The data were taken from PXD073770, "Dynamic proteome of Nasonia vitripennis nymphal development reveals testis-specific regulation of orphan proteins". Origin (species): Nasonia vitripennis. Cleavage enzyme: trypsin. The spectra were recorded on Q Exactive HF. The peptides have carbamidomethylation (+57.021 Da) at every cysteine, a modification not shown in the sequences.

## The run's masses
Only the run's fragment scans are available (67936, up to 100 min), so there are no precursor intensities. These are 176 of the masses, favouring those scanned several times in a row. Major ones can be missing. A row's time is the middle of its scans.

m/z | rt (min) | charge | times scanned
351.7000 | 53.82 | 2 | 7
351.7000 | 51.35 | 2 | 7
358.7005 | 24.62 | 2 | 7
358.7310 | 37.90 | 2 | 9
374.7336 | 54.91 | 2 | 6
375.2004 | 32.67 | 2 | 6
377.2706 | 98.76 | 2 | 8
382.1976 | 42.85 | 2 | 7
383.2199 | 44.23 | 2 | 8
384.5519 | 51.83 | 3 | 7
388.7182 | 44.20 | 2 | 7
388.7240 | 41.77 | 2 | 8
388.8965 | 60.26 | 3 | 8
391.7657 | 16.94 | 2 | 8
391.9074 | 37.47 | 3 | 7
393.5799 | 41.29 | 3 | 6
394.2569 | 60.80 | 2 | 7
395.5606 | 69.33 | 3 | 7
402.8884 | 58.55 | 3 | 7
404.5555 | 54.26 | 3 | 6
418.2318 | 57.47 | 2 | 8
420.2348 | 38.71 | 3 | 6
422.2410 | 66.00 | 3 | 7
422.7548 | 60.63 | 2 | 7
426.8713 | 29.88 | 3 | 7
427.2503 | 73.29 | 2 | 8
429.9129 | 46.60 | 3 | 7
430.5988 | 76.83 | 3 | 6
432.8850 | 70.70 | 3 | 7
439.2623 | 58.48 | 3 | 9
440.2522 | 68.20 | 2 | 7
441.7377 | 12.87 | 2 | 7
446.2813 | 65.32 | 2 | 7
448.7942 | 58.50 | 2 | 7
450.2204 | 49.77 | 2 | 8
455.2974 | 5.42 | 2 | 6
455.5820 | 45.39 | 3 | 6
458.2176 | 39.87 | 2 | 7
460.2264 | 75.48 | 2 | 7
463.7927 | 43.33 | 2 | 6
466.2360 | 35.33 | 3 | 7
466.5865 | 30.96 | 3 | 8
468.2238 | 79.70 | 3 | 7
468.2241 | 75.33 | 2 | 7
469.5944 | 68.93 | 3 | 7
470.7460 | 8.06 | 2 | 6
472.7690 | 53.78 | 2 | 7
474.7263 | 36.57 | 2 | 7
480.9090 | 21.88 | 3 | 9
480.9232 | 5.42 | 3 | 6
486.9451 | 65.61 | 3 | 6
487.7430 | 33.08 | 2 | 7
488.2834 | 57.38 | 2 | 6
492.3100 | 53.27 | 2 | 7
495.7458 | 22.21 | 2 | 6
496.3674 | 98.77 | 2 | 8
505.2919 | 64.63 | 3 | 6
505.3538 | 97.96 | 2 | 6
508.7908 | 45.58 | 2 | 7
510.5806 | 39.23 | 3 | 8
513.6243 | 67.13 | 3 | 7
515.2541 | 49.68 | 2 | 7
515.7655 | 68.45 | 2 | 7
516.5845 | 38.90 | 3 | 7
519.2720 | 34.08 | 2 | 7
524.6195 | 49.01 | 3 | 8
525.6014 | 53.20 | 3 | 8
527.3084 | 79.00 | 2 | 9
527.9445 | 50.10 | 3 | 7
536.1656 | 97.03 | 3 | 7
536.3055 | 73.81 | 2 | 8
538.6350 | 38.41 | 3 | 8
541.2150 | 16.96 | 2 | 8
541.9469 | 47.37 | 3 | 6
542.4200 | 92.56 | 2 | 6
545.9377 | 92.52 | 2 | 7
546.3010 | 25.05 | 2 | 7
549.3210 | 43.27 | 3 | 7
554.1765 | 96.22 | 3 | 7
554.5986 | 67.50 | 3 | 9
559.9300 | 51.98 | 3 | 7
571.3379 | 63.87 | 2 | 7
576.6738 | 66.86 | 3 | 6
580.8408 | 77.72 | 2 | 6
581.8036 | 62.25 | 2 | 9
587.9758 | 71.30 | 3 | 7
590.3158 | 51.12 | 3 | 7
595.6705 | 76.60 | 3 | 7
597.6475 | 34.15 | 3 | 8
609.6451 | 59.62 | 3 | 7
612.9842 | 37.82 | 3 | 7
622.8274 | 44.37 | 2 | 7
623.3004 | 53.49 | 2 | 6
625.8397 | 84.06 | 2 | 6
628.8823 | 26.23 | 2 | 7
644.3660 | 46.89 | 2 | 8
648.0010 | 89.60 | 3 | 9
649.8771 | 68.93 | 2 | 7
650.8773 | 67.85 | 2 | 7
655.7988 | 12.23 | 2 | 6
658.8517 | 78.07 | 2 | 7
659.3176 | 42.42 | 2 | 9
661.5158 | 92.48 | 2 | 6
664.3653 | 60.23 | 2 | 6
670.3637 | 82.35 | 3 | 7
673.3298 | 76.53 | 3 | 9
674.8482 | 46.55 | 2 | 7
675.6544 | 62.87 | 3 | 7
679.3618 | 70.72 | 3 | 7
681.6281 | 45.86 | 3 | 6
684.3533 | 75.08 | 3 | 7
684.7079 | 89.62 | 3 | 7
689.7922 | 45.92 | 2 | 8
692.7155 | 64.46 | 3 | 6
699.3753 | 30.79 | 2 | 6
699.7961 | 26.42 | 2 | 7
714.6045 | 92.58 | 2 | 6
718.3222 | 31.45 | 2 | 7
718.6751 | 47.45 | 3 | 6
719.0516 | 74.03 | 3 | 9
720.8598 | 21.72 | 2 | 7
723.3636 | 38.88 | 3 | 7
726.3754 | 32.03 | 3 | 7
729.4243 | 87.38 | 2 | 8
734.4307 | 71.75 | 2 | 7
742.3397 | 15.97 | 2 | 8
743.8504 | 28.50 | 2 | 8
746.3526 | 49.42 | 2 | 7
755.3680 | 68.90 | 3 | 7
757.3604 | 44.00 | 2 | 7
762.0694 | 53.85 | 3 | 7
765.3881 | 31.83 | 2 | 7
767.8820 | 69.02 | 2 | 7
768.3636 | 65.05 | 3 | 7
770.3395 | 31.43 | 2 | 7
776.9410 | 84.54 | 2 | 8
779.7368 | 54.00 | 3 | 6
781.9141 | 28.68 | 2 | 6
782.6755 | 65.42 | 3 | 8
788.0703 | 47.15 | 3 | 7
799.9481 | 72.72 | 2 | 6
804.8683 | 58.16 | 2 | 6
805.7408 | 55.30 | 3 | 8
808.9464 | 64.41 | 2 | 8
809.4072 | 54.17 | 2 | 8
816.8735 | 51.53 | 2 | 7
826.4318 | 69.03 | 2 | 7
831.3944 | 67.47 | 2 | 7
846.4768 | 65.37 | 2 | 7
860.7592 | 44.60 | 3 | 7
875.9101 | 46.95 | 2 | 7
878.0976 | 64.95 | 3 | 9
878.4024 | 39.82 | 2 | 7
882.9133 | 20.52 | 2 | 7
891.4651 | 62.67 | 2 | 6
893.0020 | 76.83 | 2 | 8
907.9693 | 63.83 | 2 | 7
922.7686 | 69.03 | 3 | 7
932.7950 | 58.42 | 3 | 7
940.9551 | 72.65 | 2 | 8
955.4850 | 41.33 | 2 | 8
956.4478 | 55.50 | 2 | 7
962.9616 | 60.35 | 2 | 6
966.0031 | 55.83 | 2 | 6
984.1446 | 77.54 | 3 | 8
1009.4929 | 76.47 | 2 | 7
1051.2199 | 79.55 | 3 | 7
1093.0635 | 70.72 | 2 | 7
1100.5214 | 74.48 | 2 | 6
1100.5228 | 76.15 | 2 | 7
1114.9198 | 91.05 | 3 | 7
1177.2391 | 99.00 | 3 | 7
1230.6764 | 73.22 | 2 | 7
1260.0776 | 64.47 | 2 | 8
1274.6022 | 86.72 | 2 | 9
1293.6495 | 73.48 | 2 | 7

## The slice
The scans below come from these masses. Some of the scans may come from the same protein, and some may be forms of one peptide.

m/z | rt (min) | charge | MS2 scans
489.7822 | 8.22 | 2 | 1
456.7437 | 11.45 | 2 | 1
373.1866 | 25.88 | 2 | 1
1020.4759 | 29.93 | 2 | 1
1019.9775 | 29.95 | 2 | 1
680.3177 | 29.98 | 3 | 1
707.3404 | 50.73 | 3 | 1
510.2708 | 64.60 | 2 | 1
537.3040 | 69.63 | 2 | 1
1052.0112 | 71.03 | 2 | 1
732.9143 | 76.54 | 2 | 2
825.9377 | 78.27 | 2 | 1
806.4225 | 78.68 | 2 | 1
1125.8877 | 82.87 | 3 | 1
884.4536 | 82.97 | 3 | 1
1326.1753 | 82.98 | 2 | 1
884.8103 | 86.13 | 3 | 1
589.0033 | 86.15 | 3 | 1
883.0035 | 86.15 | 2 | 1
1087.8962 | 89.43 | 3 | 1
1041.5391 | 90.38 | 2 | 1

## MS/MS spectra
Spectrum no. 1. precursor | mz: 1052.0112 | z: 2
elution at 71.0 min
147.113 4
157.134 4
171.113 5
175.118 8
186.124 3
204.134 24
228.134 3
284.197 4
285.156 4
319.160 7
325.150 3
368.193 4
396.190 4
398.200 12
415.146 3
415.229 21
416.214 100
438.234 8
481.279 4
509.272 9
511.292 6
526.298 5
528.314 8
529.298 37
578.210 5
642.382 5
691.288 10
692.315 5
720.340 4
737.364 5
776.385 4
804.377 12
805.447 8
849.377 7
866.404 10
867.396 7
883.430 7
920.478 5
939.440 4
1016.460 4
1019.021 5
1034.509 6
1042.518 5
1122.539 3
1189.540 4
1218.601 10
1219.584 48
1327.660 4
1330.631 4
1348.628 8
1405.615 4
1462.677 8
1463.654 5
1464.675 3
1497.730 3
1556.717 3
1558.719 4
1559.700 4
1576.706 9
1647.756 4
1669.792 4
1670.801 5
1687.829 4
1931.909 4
Leading candidate: no reliable match

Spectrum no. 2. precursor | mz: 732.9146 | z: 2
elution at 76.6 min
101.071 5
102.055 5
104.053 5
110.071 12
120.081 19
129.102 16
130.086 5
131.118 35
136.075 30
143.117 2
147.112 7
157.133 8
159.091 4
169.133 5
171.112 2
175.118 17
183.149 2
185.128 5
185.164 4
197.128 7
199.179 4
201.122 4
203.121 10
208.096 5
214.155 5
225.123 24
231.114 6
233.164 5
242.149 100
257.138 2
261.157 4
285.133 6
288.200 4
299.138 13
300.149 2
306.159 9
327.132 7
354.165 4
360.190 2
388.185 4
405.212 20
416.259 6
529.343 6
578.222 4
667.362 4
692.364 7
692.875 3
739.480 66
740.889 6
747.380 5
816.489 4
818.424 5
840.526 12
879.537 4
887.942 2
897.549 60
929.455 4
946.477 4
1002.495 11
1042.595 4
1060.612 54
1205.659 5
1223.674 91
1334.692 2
Leading candidate: LQYYGTPILQLR, probability 0.99
From: 28S ribosomal protein S30, mitochondrial (A0A7M7QQU5)
Marked peaks: imm. Q (101.071); imm. Y (136.075); y1 (175.118); a2 (214.155); b2-NH3 (225.123); b2 (242.149); y2 (288.200); YY-CO internal (299.138); YY internal (327.132); b3-NH3 (388.185); b3 (405.212); y3 (416.259); y4 (529.343); y11-H2O^2 (667.362); y6 (739.480); y7 (840.526); y8-H2O (879.537); y8 (897.549); y9-H2O (1042.595); y9 (1060.612); y10-H2O (1205.659); y10 (1223.674)

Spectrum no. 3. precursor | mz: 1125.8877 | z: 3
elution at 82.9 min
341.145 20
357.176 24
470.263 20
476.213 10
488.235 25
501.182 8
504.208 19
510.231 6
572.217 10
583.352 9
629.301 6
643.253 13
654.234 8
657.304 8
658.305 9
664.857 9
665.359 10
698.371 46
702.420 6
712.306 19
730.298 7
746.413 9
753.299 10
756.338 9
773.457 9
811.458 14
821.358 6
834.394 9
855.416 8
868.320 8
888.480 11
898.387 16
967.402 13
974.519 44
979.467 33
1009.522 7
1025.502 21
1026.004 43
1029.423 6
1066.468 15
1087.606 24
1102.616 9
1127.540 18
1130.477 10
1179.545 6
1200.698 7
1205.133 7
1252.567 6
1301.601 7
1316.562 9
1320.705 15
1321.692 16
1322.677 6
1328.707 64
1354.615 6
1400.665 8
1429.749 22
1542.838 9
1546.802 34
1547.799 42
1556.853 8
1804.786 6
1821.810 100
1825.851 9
Leading candidate: THMVNEPGLPDYYDSLLTPETLDASVQQIK isolated at M+1, probability 0.90
From: 28S ribosomal protein S30, mitochondrial (A0A7M7QQU5)
Marked peaks: y12^2 (664.857); y12^2 M+1 (665.359); y6 (702.420); b6 (712.306); y7 (773.457); y8 (888.480); b9 (979.467); y10 (1102.616); b23^2 (1301.601); y12 (1328.707); b12 (1354.615); y13 (1429.749); y14 (1542.838)

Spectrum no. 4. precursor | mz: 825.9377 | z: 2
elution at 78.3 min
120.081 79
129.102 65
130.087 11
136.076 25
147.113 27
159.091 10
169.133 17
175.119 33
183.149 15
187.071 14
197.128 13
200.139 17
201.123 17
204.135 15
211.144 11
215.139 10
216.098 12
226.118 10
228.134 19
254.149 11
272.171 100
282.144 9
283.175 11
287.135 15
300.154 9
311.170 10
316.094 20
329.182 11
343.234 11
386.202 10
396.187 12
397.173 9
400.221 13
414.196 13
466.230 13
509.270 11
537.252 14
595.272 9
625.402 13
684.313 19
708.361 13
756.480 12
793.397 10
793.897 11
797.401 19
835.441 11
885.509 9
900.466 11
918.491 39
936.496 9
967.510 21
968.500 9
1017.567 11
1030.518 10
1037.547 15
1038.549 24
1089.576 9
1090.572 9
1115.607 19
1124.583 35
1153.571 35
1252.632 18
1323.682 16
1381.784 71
Leading candidate: EGINLSTTAEFEIVK, probability 0.90
From: Uncharacterized protein (A0A7M7QCR8)
Marked peaks: imm. F (120.081); y1-H2O (129.102); y1-NH3 (130.087); y1 (147.113); b2 (187.071); b3-H2O (282.144); b3 (300.154); a4 (386.202); b4-H2O (396.187); b4-NH3 (397.173); b4 (414.196); b5-H2O (509.270); y7 (835.441); y8-H2O (918.491); y8 (936.496); y9 (1037.547); y10 (1124.583)

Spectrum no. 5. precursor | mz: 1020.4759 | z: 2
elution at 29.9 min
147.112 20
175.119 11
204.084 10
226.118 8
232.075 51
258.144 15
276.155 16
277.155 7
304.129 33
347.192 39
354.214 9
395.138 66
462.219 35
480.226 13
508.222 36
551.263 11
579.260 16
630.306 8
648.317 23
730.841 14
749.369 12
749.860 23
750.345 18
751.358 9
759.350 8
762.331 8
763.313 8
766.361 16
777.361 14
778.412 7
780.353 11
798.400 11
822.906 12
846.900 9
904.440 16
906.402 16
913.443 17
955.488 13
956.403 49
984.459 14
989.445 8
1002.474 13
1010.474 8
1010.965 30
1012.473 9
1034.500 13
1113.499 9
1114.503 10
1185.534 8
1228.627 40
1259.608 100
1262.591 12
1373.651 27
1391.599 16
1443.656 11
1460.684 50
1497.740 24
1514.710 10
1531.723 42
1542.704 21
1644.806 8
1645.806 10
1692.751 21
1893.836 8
Leading candidate: ACYLASNPQKEESVDAEK isolated at M+1, probability 0.99
From: Uncharacterized protein (A0A7M7QCR8)
Marked peaks: y1 (147.112); PQ internal (226.118); b2 (232.075); y2-H2O (258.144); y2 (276.155); YL internal (277.155); y3 (347.192); PQK internal (354.214); b3 (395.138); y4 (462.219); a4 (480.226); b4 (508.222); a5 (551.263); b5 (579.260); y11^2 (630.306); y6 (648.317); y13^2 (730.841); y7-H2O (759.350); b7-H2O (762.331); b7-NH3 (763.313); y14^2 (766.361); y7 (777.361); b14-H2O^2 (780.353); y15^2 (822.906); y16^2 (904.440); y8 (906.402); y17^2 (984.459); prec-H2O^2 (1010.965); y9 (1034.500); y11 (1259.608); b11 (1262.591); y12 (1373.651); y13-NH3 (1443.656); y13 (1460.684); y14 (1531.723); y15 (1644.806); y15 M+1 (1645.806); b15 (1692.751)

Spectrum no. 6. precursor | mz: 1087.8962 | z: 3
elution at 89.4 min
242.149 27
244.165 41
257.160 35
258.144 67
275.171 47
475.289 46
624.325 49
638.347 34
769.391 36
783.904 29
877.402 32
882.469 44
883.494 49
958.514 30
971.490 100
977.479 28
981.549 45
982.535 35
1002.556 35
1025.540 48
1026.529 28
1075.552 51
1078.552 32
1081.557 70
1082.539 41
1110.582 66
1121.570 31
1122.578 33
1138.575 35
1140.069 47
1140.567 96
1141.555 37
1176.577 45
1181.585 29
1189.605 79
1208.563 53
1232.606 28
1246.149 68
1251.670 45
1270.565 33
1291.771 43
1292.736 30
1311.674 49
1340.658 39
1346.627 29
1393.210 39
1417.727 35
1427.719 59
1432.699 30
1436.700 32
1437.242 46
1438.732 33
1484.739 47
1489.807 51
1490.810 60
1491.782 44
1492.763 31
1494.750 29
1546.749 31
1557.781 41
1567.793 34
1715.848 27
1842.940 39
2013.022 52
Leading candidate: APEVLFRPDLIGEEFEGLHEVLMYSIQK isolated at M+2, probability 0.90
From: Uncharacterized protein (A0A7M7QCR8)
Marked peaks: IQ internal (242.149); y2-H2O (257.160); y2-NH3 (258.144); y2 (275.171); y4 (475.289); y10^2 (624.325); y5 (638.347); y6 (769.391); b14^2 (783.904); y7 (882.469); y8 (981.549); b9 (1025.540); b19^2 (1075.552); prec-NH3^3 (1081.557); y9 (1110.582); b20^2 (1140.069); b20^2 M+1 (1140.567); b21^2 (1189.605); b22^2 (1246.149); b23^2 (1311.674); b24^2 (1393.210); y12 (1417.727); b25-H2O^2 (1427.719); b25^2 (1436.700); b26-NH3^2 (1484.739); b16 (1842.940); b18 (2013.022)

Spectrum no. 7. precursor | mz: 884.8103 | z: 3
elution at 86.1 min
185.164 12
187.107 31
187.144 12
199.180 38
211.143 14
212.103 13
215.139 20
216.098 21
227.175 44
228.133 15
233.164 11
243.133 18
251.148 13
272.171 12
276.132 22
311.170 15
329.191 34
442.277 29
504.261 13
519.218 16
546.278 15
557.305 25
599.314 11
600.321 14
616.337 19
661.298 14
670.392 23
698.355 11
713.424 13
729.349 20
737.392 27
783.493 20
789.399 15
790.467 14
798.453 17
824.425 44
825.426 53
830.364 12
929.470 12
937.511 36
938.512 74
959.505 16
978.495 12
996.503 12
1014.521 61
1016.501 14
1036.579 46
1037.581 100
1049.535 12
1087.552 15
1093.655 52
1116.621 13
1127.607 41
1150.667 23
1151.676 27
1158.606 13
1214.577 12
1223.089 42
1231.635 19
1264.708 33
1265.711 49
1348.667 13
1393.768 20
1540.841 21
Leading candidate: ILTTNLSQNYTYLLESQLDIGPR, probability 0.90
From: 28S ribosomal protein S30, mitochondrial (A0A7M7QQU5)
Marked peaks: a2 (199.180); b2 (227.175); y2 (272.171); y3 (329.191); y4 (442.277); y5 (557.305); y6 (670.392); y7 (798.453); y14-H2O^2 (825.426); y9-H2O (996.503); y9 (1014.521); y10 (1127.607); b11-H2O (1231.635)

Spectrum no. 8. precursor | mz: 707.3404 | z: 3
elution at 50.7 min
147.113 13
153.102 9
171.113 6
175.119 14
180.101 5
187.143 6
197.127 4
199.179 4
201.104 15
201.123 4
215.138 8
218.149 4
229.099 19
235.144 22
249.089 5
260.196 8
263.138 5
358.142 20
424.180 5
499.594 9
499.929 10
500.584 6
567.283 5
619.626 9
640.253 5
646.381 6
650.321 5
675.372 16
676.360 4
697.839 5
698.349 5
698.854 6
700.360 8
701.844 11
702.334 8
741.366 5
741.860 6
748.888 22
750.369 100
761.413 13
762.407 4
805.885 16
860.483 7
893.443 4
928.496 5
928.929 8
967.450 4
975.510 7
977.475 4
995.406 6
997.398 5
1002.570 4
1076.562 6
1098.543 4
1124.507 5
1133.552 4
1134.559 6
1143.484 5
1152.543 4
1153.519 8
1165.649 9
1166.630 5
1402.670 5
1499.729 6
Leading candidate: unidentified
Seems to contain ions of: VYPMEPPNDTDVDETIKR (3+, m/z 707.01): y1 (175.119); b2 (263.138); y6 (761.413); y7 (860.483); y8 (975.510); y9 (1076.562); y13 (1499.729)

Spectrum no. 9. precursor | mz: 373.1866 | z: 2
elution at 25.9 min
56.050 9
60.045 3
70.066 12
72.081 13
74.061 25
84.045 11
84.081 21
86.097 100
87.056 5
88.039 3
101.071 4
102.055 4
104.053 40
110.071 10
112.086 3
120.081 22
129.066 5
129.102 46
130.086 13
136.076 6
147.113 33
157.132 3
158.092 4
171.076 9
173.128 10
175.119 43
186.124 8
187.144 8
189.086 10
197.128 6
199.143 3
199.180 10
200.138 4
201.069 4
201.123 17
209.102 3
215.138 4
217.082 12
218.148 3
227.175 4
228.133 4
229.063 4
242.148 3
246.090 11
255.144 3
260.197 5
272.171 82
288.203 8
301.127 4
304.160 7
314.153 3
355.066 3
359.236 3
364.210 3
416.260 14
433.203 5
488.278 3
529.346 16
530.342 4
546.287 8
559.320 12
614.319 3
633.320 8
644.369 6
Leading candidate: no confident match

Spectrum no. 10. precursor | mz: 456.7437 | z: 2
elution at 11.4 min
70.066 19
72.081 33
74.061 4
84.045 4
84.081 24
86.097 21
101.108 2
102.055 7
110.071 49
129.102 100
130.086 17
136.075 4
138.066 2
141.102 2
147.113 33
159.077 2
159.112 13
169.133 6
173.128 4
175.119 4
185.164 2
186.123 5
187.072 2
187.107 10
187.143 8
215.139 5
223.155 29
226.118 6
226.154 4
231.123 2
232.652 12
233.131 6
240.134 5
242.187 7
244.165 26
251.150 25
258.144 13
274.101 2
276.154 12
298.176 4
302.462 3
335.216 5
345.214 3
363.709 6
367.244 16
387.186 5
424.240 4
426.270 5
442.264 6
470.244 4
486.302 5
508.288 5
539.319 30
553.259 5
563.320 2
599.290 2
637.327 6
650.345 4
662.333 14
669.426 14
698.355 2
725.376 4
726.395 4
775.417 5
Leading candidate: HLGTVEEK, probability 0.99
From: 28S ribosomal protein S30, mitochondrial (A0A7M7QQU5)
Marked peaks: imm. V (72.081); imm. T (74.061); imm. E-H2O (84.045); imm. K-NH3 (84.081); imm. L/I (86.097); imm. K (101.108); imm. E (102.055); imm. H (110.071); y1-H2O (129.102); y1-NH3 (130.086); y1 (147.113); a2 (223.155); b2 (251.150); y2-H2O (258.144); y2 (276.154); y3-H2O (387.186); b5 (508.288); b6 (637.327); y6 (662.333); y7 (775.417)
Apparently also in the isolation window: VSGEPPPTK (2+, m/z 456.24): b2 (187.107); y3 (345.214); y4 (442.264); y5 (539.319); y7 (725.376)

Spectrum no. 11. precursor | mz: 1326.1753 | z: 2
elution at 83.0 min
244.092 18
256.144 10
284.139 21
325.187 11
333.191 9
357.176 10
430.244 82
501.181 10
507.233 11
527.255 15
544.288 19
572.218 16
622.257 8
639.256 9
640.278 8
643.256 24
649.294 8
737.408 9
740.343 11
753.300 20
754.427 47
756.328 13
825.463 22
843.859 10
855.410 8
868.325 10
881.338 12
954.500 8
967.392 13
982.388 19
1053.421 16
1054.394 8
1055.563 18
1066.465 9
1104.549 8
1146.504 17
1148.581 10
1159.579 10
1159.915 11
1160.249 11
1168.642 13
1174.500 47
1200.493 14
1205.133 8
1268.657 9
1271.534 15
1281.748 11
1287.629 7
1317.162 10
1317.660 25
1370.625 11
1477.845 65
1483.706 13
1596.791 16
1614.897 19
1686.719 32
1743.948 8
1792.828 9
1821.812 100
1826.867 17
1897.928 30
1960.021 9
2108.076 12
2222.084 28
Leading candidate: DQLSTFSEEHPVLLTEAPLNPWK, probability 0.99
From: Uncharacterized protein (A0A7M7QCR8)
Marked peaks: b2 (244.092); PW-CO internal (256.144); PW internal (284.139); PLN internal (325.187); y2 (333.191); b3 (357.176); y3 (430.244); b5-H2O (527.255); y4 (544.288); y6-NH3 (737.408); y6 (754.427); y7 (825.463); y8 (954.500); y9 (1055.563); a10 (1146.504); y10 (1168.642); b10 (1174.500); y22^2 (1268.657); b11 (1271.534); prec-H2O^2 (1317.162); prec-NH3^2 (1317.660); b12 (1370.625); y13 (1477.845); b13 (1483.706); b14 (1596.791); y14 (1614.897); y15 (1743.948); b16 (1826.867); b17 (1897.928); y17 (1960.021); b19 (2108.076); b20 (2222.084)

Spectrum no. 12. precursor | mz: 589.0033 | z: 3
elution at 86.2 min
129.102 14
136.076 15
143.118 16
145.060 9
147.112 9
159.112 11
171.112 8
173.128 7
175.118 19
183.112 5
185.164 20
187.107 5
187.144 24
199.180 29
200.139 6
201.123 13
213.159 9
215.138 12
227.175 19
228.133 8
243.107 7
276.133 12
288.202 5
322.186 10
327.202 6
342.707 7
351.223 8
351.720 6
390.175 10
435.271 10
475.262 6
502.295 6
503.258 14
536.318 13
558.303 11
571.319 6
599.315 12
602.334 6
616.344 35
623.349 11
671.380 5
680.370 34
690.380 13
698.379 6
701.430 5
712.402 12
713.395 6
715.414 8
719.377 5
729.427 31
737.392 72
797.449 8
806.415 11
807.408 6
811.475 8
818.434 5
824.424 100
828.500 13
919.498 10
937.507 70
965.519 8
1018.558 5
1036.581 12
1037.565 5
Leading candidate: ILFQNIVLSGGSTLFR, probability 0.99
From: Uncharacterized protein (A0A7M7QCR8)
Marked peaks: SG internal (145.060); LS-CO internal (173.128); y1 (175.118); LS-H2O internal (183.112); IV-CO internal (185.164); TL-CO internal (187.144); a2 (199.180); NI-CO internal (200.139); LS internal (201.123); IV internal (213.159); TL internal (215.138); b2 (227.175); NI internal (228.133); QN internal (243.107); FQ internal (276.133); y2 (322.186); NIV internal (327.202); FQN internal (390.175); y3 (435.271); b4 (502.295); LFQN internal (503.258); y4 (536.318); b5-NH3 (599.315); b5 (616.344); y5 (623.349); y6 (680.370); a6 (701.430); b6-NH3 (712.402); y7-H2O (719.377); b6 (729.427); y7 (737.392); y8-H2O (806.415); b7-NH3 (811.475); y8 (824.424); b7 (828.500); y9-H2O (919.498); y9 (937.507); y10-H2O (1018.558); y10 (1036.581)

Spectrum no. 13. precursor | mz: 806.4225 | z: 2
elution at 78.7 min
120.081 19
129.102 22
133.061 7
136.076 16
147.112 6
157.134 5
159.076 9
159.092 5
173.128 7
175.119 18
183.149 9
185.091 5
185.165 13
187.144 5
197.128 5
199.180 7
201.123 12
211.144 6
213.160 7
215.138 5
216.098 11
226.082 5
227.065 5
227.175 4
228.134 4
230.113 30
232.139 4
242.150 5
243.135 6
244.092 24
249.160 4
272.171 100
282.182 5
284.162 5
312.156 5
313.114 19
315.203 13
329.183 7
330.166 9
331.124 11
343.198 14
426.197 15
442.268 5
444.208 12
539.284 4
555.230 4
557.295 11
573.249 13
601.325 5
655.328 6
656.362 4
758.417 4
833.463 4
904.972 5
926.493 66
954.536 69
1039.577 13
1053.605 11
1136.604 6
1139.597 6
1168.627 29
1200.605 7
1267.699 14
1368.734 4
Leading candidate: DQSLEIPVETLDPR, probability 0.90
From: 28S ribosomal protein S30, mitochondrial (A0A7M7QQU5)
Marked peaks: SL-CO internal (173.128); y1 (175.119); IP-CO internal (183.149); TL-CO internal (187.144); PV internal (197.128); SL internal (201.123); IP internal (211.144); TL internal (215.138); a2 (216.098); b2-H2O (226.082); b2-NH3 (227.065); LE internal (243.135); b2 (244.092); y2 (272.171); SLE-H2O internal (312.156); b3-H2O (313.114); QSL internal (329.183); SLE internal (330.166); b3 (331.124); b4-H2O (426.197); b4 (444.208); b5 (573.249); y5 (601.325); PVETLD internal (655.328); y8 (926.493); y9 (1039.577); y10 (1168.627); y12 (1368.734)
Apparently also in the isolation window: TGAIVDVPVGNELLGR (2+, m/z 805.45): b2 (159.076); b3 (230.113); y2 (232.139); b4 (343.198); b5 (442.268); b6 (557.295); b7 (656.362); y7 (758.417); y9 (954.536); y10 (1053.605); y12 (1267.699)

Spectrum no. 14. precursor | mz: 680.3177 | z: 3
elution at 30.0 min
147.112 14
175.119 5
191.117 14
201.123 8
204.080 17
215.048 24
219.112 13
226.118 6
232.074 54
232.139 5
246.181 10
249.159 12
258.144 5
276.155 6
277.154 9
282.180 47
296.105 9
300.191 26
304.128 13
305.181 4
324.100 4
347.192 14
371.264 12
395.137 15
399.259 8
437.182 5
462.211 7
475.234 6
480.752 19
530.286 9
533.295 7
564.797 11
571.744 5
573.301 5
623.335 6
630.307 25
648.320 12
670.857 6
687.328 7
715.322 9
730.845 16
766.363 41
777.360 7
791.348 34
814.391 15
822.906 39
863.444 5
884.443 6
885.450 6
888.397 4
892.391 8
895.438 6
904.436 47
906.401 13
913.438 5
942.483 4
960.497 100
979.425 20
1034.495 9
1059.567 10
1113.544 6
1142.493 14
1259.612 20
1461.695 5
Leading candidate: ACYLASNPQKEESVDAEK, probability 0.99
From: Uncharacterized protein (A0A7M7QCR8)
Marked peaks: y1 (147.112); a2 (204.080); PQ internal (226.118); b2 (232.074); YL-CO internal (249.159); y2-H2O (258.144); y2 (276.155); YL internal (277.154); CY-CO internal (296.105); CY internal (324.100); y3 (347.192); b3 (395.137); CYL internal (437.182); y11^2 (630.307); y6 (648.320); y12^2 (687.328); y13^2 (730.845); y14^2 (766.363); y7 (777.360); y15-NH3^2 (814.391); y15^2 (822.906); y8-H2O (888.397); y16-H2O^2 (895.438); y16^2 (904.436); y8 (906.401); y9 (1034.495); y11 (1259.612)

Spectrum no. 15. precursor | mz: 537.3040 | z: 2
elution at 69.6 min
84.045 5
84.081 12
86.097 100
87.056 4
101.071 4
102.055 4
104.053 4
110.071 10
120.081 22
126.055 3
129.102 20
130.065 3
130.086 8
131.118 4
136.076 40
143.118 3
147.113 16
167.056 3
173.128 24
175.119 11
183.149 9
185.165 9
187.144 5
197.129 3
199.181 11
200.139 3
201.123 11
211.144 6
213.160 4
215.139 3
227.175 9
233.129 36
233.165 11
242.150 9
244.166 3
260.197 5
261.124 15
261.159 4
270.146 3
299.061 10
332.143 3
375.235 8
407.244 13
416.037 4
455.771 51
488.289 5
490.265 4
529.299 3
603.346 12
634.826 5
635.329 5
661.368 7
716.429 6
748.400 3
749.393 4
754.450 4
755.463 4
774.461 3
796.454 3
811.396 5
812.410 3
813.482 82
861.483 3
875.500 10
Leading candidate: YPPILDLSR, probability 0.99
From: 28S ribosomal protein S30, mitochondrial (A0A7M7QQU5)
Marked peaks: imm. L/I (86.097); imm. Y (136.076); LS-CO internal (173.128); y1 (175.119); PI-CO internal (183.149); IL-CO internal (199.181); LS internal (201.123); PI internal (211.144); IL internal (227.175); a2 (233.129); b2 (261.124); y3 (375.235); y7^2 (407.244); y8^2 (455.771); y4 (490.265); y5 (603.346); y6 (716.429); y7-NH3 (796.454); y7 (813.482)

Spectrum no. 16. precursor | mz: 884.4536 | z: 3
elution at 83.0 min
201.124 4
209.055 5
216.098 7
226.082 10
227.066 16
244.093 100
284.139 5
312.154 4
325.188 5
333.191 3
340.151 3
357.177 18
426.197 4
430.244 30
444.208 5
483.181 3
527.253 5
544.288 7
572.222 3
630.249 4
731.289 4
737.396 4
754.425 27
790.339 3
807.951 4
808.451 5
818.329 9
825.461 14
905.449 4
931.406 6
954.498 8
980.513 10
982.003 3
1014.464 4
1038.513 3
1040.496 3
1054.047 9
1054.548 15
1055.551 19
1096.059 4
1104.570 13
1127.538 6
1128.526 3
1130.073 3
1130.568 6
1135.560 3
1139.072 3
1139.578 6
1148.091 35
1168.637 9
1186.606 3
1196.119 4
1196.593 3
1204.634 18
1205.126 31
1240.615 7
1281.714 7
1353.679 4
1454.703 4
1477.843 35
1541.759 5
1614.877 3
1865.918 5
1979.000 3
The same neutral mass as scan 11, at another charge and at about the same time. Shared peaks include scan 11's y3, y4, y6, y7, y8, y9, y10 and y13.
Leading candidate: DQLSTFSEEHPVLLTEAPLNPWK, probability 0.99
From: Uncharacterized protein (A0A7M7QCR8)
Marked peaks: LS internal (201.124); a2 (216.098); b2-H2O (226.082); b2-NH3 (227.066); b2 (244.093); PW internal (284.139); PLN internal (325.188); y2 (333.191); b3-NH3 (340.151); b3 (357.177); b4-H2O (426.197); y3 (430.244); b4 (444.208); SEEH internal (483.181); y4 (544.288); y6-NH3 (737.396); y6 (754.425); y14^2 (807.951); y14^2 M+1 (808.451); y7 (825.461); y8 (954.498); y17^2 (980.513); y18^2 (1054.047); y18^2 M+1 (1054.548); y9 (1055.551); y19-NH3^2 (1096.059); y19^2 (1104.570); y20-H2O^2 (1139.072); y20-NH3^2 (1139.578); y20^2 (1148.091); y10 (1168.637); y21-NH3^2 (1196.119); y21^2 (1204.634); y21^2 M+1 (1205.126); y11 (1281.714); y13 (1477.843)

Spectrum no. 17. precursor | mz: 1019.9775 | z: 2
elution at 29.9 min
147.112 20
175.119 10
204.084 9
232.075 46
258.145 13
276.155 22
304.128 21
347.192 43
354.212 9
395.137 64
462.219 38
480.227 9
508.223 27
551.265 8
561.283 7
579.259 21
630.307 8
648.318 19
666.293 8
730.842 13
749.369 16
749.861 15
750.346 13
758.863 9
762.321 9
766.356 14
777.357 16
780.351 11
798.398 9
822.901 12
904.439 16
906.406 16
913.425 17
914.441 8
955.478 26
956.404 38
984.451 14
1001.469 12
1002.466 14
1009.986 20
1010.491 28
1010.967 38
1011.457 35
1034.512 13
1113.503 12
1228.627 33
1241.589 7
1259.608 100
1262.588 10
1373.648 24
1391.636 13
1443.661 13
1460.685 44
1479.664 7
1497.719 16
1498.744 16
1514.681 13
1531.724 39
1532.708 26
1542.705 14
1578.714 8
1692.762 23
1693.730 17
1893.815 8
The same neutral mass as scan 14, in a different charge state and at about the same time. Shared peaks include scan 14's y8, y9, y11, y11^2, y13^2, y14^2, y15^2 and y16^2.
Leading candidate: ACYLASNPQKEESVDAEK, probability 0.99
From: Uncharacterized protein (A0A7M7QCR8)
Marked peaks: y1 (147.112); b2 (232.075); y2-H2O (258.145); y2 (276.155); y3 (347.192); PQK internal (354.212); b3 (395.137); y4 (462.219); a4 (480.227); b4 (508.223); a5 (551.265); y5 (561.283); b5 (579.259); y11^2 (630.307); y6 (648.318); b6 (666.293); y13^2 (730.842); b7-H2O (762.321); y14^2 (766.356); y7 (777.357); b14-H2O^2 (780.351); y15^2 (822.901); y16^2 (904.439); y8 (906.406); y17^2 (984.451); prec-H2O^2 (1010.967); prec-NH3^2 (1011.457); y9 (1034.512); y11-H2O (1241.589); y11 (1259.608); b11 (1262.588); y12 (1373.648); b12 (1391.636); y13-NH3 (1443.661); y13 (1460.685); y14-NH3 (1514.681); y14 (1531.724); b15 (1692.762)

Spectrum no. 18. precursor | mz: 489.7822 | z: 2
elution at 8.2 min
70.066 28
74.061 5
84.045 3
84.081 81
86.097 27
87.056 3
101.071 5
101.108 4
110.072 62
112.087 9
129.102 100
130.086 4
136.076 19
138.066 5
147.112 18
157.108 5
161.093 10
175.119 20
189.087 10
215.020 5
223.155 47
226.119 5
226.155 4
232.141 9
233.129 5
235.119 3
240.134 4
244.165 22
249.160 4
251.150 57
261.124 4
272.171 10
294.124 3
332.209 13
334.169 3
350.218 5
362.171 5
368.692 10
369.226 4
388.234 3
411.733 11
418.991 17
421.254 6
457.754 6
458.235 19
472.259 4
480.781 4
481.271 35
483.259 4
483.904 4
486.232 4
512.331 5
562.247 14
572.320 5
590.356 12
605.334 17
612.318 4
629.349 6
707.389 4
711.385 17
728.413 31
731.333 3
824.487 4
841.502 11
Leading candidate: HLVSNRPR, probability 0.99
From: 28S ribosomal protein S30, mitochondrial (A0A7M7QQU5)
Marked peaks: imm. P (70.066); imm. L/I (86.097); imm. N (87.056); imm. H (110.072); imm. R-NH3 (112.087); y1-H2O (157.108); y1 (175.119); a2 (223.155); b2 (251.150); y2 (272.171); b3-H2O (332.209); b3 (350.218); y7^2 (421.254); prec-H2O^2 (480.781); prec-NH3^2 (481.271); y5-NH3 (612.318); y5 (629.349); b6 (707.389); y6-NH3 (711.385); y6 (728.413); y7 (841.502)

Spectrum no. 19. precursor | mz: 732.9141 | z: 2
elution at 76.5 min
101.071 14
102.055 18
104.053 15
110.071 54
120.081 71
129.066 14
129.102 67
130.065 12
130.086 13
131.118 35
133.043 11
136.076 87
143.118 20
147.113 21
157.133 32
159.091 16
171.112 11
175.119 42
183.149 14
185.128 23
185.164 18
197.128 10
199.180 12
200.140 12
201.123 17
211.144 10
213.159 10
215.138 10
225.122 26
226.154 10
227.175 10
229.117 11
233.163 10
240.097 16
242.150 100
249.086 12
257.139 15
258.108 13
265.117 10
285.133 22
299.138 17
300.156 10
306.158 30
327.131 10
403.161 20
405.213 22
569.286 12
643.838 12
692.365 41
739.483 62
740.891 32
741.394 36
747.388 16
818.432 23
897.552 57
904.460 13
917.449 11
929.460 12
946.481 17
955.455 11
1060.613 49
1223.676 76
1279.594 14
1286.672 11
Same precursor as scan 2 and at about the same time. The peaks in common include that scan's b2, b3, y1, y6, y8, y9 and y10.
Leading candidate: LQYYGTPILQLR, probability 0.90
From: 28S ribosomal protein S30, mitochondrial (A0A7M7QQU5)
Marked peaks: imm. Q (101.071); imm. Y (136.076); y1 (175.119); b2-NH3 (225.122); b2 (242.150); b3 (405.213); y6 (739.483); y8 (897.552); y9 (1060.613); y10 (1223.676)

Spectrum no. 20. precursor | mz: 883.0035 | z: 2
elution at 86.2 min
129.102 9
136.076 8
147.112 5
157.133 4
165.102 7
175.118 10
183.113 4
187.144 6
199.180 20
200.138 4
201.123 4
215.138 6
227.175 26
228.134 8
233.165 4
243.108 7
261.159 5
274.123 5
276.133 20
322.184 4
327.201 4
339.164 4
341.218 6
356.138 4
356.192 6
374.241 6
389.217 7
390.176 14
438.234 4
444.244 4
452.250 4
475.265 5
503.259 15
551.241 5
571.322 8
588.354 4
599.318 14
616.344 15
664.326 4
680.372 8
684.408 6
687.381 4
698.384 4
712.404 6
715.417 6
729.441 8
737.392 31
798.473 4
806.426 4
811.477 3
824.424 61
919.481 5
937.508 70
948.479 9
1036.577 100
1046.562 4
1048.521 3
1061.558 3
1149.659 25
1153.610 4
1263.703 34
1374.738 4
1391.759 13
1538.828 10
Same neutral mass as scan 12, in a different charge state and at about the same time. Shared peaks include scan 12's b5, y1, y2, y6, y7, y8, y9 and y10.
Leading candidate: ILFQNIVLSGGSTLFR, probability 0.99
From: Uncharacterized protein (A0A7M7QCR8)
Marked peaks: y1 (175.118); LS-H2O internal (183.113); TL-CO internal (187.144); a2 (199.180); NI-CO internal (200.138); LS internal (201.123); TL internal (215.138); b2 (227.175); NI internal (228.134); LF-CO internal (233.165); QN internal (243.108); LF internal (261.159); FQ internal (276.133); y2 (322.184); NIV internal (327.201); QNI internal (356.192); b3 (374.241); LFQ internal (389.217); FQN internal (390.176); LFQN internal (503.259); b5-NH3 (599.318); b5 (616.344); y6 (680.372); y13-H2O^2 (687.381); b6-NH3 (712.404); y7 (737.392); b7-NH3 (811.477); y8 (824.424); y9 (937.508); y10 (1036.577); y11 (1149.659); y12 (1263.703); y13-NH3 (1374.738); y13 (1391.759); y14 (1538.828)

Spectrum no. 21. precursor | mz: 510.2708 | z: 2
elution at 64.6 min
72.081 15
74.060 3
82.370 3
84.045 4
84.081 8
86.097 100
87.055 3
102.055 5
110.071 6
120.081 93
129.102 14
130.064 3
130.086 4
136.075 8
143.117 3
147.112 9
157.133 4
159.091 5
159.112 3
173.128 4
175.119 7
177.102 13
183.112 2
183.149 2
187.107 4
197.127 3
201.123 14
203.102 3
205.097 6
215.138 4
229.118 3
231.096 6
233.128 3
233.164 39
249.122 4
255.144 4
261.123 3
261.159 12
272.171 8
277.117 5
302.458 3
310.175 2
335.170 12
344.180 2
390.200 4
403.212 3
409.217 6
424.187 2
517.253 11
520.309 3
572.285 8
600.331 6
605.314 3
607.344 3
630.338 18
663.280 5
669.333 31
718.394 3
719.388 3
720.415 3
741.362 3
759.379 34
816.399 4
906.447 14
Leading candidate: IFELNMPR, probability 0.99
From: 28S ribosomal protein S30, mitochondrial (A0A7M7QQU5)
Marked peaks: imm. E-H2O (84.045); imm. L/I (86.097); imm. N (87.055); imm. E (102.055); imm. F (120.081); y1 (175.119); a2 (233.164); FE-CO internal (249.122); y2-NH3 (255.144); b2 (261.159); y2 (272.171); FE internal (277.117); b3 (390.200); y3 (403.212); y4 (517.253); y5 (630.338); y6-H2O (741.362); y6 (759.379); y7 (906.447)
Apparently also in the isolation window: GFFPYYAR (2+, m/z 510.75): b2 (205.097); y3 (409.217); y4 (572.285); y5 (669.333); y6 (816.399)

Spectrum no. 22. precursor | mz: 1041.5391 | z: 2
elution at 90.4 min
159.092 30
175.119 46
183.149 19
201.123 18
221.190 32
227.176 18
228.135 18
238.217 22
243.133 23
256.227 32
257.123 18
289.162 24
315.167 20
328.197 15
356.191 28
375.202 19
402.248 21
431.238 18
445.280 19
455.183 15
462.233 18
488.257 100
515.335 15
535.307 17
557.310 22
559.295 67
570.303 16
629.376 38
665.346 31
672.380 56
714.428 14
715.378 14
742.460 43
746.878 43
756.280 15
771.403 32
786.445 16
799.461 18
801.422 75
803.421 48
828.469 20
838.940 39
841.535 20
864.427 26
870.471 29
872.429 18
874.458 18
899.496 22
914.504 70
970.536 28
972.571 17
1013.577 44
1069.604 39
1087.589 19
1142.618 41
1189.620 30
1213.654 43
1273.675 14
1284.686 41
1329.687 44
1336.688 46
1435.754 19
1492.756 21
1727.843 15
Leading candidate: IEAFWVFGGFEAPIETIR, probability 0.90
From: 28S ribosomal protein S30, mitochondrial (A0A7M7QQU5)
Marked peaks: imm. W (159.092); y1 (175.119); b2 (243.133); y7 (799.461); y11 (1189.620); y12 (1336.688); y13 (1435.754)

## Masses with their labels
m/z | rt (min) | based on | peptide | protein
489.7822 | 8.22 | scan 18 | HLVSNRPR | 28S ribosomal protein S30, mitochondrial (A0A7M7QQU5)
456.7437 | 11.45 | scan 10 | HLGTVEEK | 28S ribosomal protein S30, mitochondrial (A0A7M7QQU5)
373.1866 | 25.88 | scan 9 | unknown | -
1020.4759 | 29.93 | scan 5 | ACYLASNPQKEESVDAEK isolated at M+1 | Uncharacterized protein (A0A7M7QCR8)
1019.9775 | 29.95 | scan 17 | ACYLASNPQKEESVDAEK | Uncharacterized protein (A0A7M7QCR8)
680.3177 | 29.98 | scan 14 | ACYLASNPQKEESVDAEK | Uncharacterized protein (A0A7M7QCR8)
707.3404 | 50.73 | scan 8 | unknown | -
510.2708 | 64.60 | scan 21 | IFELNMPR | 28S ribosomal protein S30, mitochondrial (A0A7M7QQU5)
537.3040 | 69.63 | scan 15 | YPPILDLSR | 28S ribosomal protein S30, mitochondrial (A0A7M7QQU5)
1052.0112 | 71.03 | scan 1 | unknown | -
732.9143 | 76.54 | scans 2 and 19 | LQYYGTPILQLR | 28S ribosomal protein S30, mitochondrial (A0A7M7QQU5)
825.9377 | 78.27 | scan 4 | EGINLSTTAEFEIVK | Uncharacterized protein (A0A7M7QCR8)
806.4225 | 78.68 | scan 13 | DQSLEIPVETLDPR | 28S ribosomal protein S30, mitochondrial (A0A7M7QQU5)
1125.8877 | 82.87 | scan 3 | THMVNEPGLPDYYDSLLTPETLDASVQQIK isolated at M+1 | 28S ribosomal protein S30, mitochondrial (A0A7M7QQU5)
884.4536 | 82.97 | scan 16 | DQLSTFSEEHPVLLTEAPLNPWK | Uncharacterized protein (A0A7M7QCR8)
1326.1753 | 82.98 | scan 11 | DQLSTFSEEHPVLLTEAPLNPWK | Uncharacterized protein (A0A7M7QCR8)
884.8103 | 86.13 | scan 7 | ILTTNLSQNYTYLLESQLDIGPR | 28S ribosomal protein S30, mitochondrial (A0A7M7QQU5)
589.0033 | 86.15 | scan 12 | ILFQNIVLSGGSTLFR | Uncharacterized protein (A0A7M7QCR8)
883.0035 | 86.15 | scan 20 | ILFQNIVLSGGSTLFR | Uncharacterized protein (A0A7M7QCR8)
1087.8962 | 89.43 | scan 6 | APEVLFRPDLIGEEFEGLHEVLMYSIQK isolated at M+2 | Uncharacterized protein (A0A7M7QCR8)
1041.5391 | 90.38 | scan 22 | IEAFWVFGGFEAPIETIR | 28S ribosomal protein S30, mitochondrial (A0A7M7QQU5)

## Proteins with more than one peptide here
- Scans 2, 3, 7, 10, 13, 15, 18, 19, 21 and 22: 9 peptides of 28S ribosomal protein S30, mitochondrial (A0A7M7QQU5). These scans cover residues 114-122, 139-154, 182-211, 257-297, 317-328, 344-357 and 548-555 of its 634 residues.
- Scans 4, 5, 6, 11, 12, 14, 16, 17 and 20: 5 peptides of Uncharacterized protein (A0A7M7QCR8). These scans cover residues 109-131, 213-227, 233-250, 270-297 and 305-320 of its 388 residues.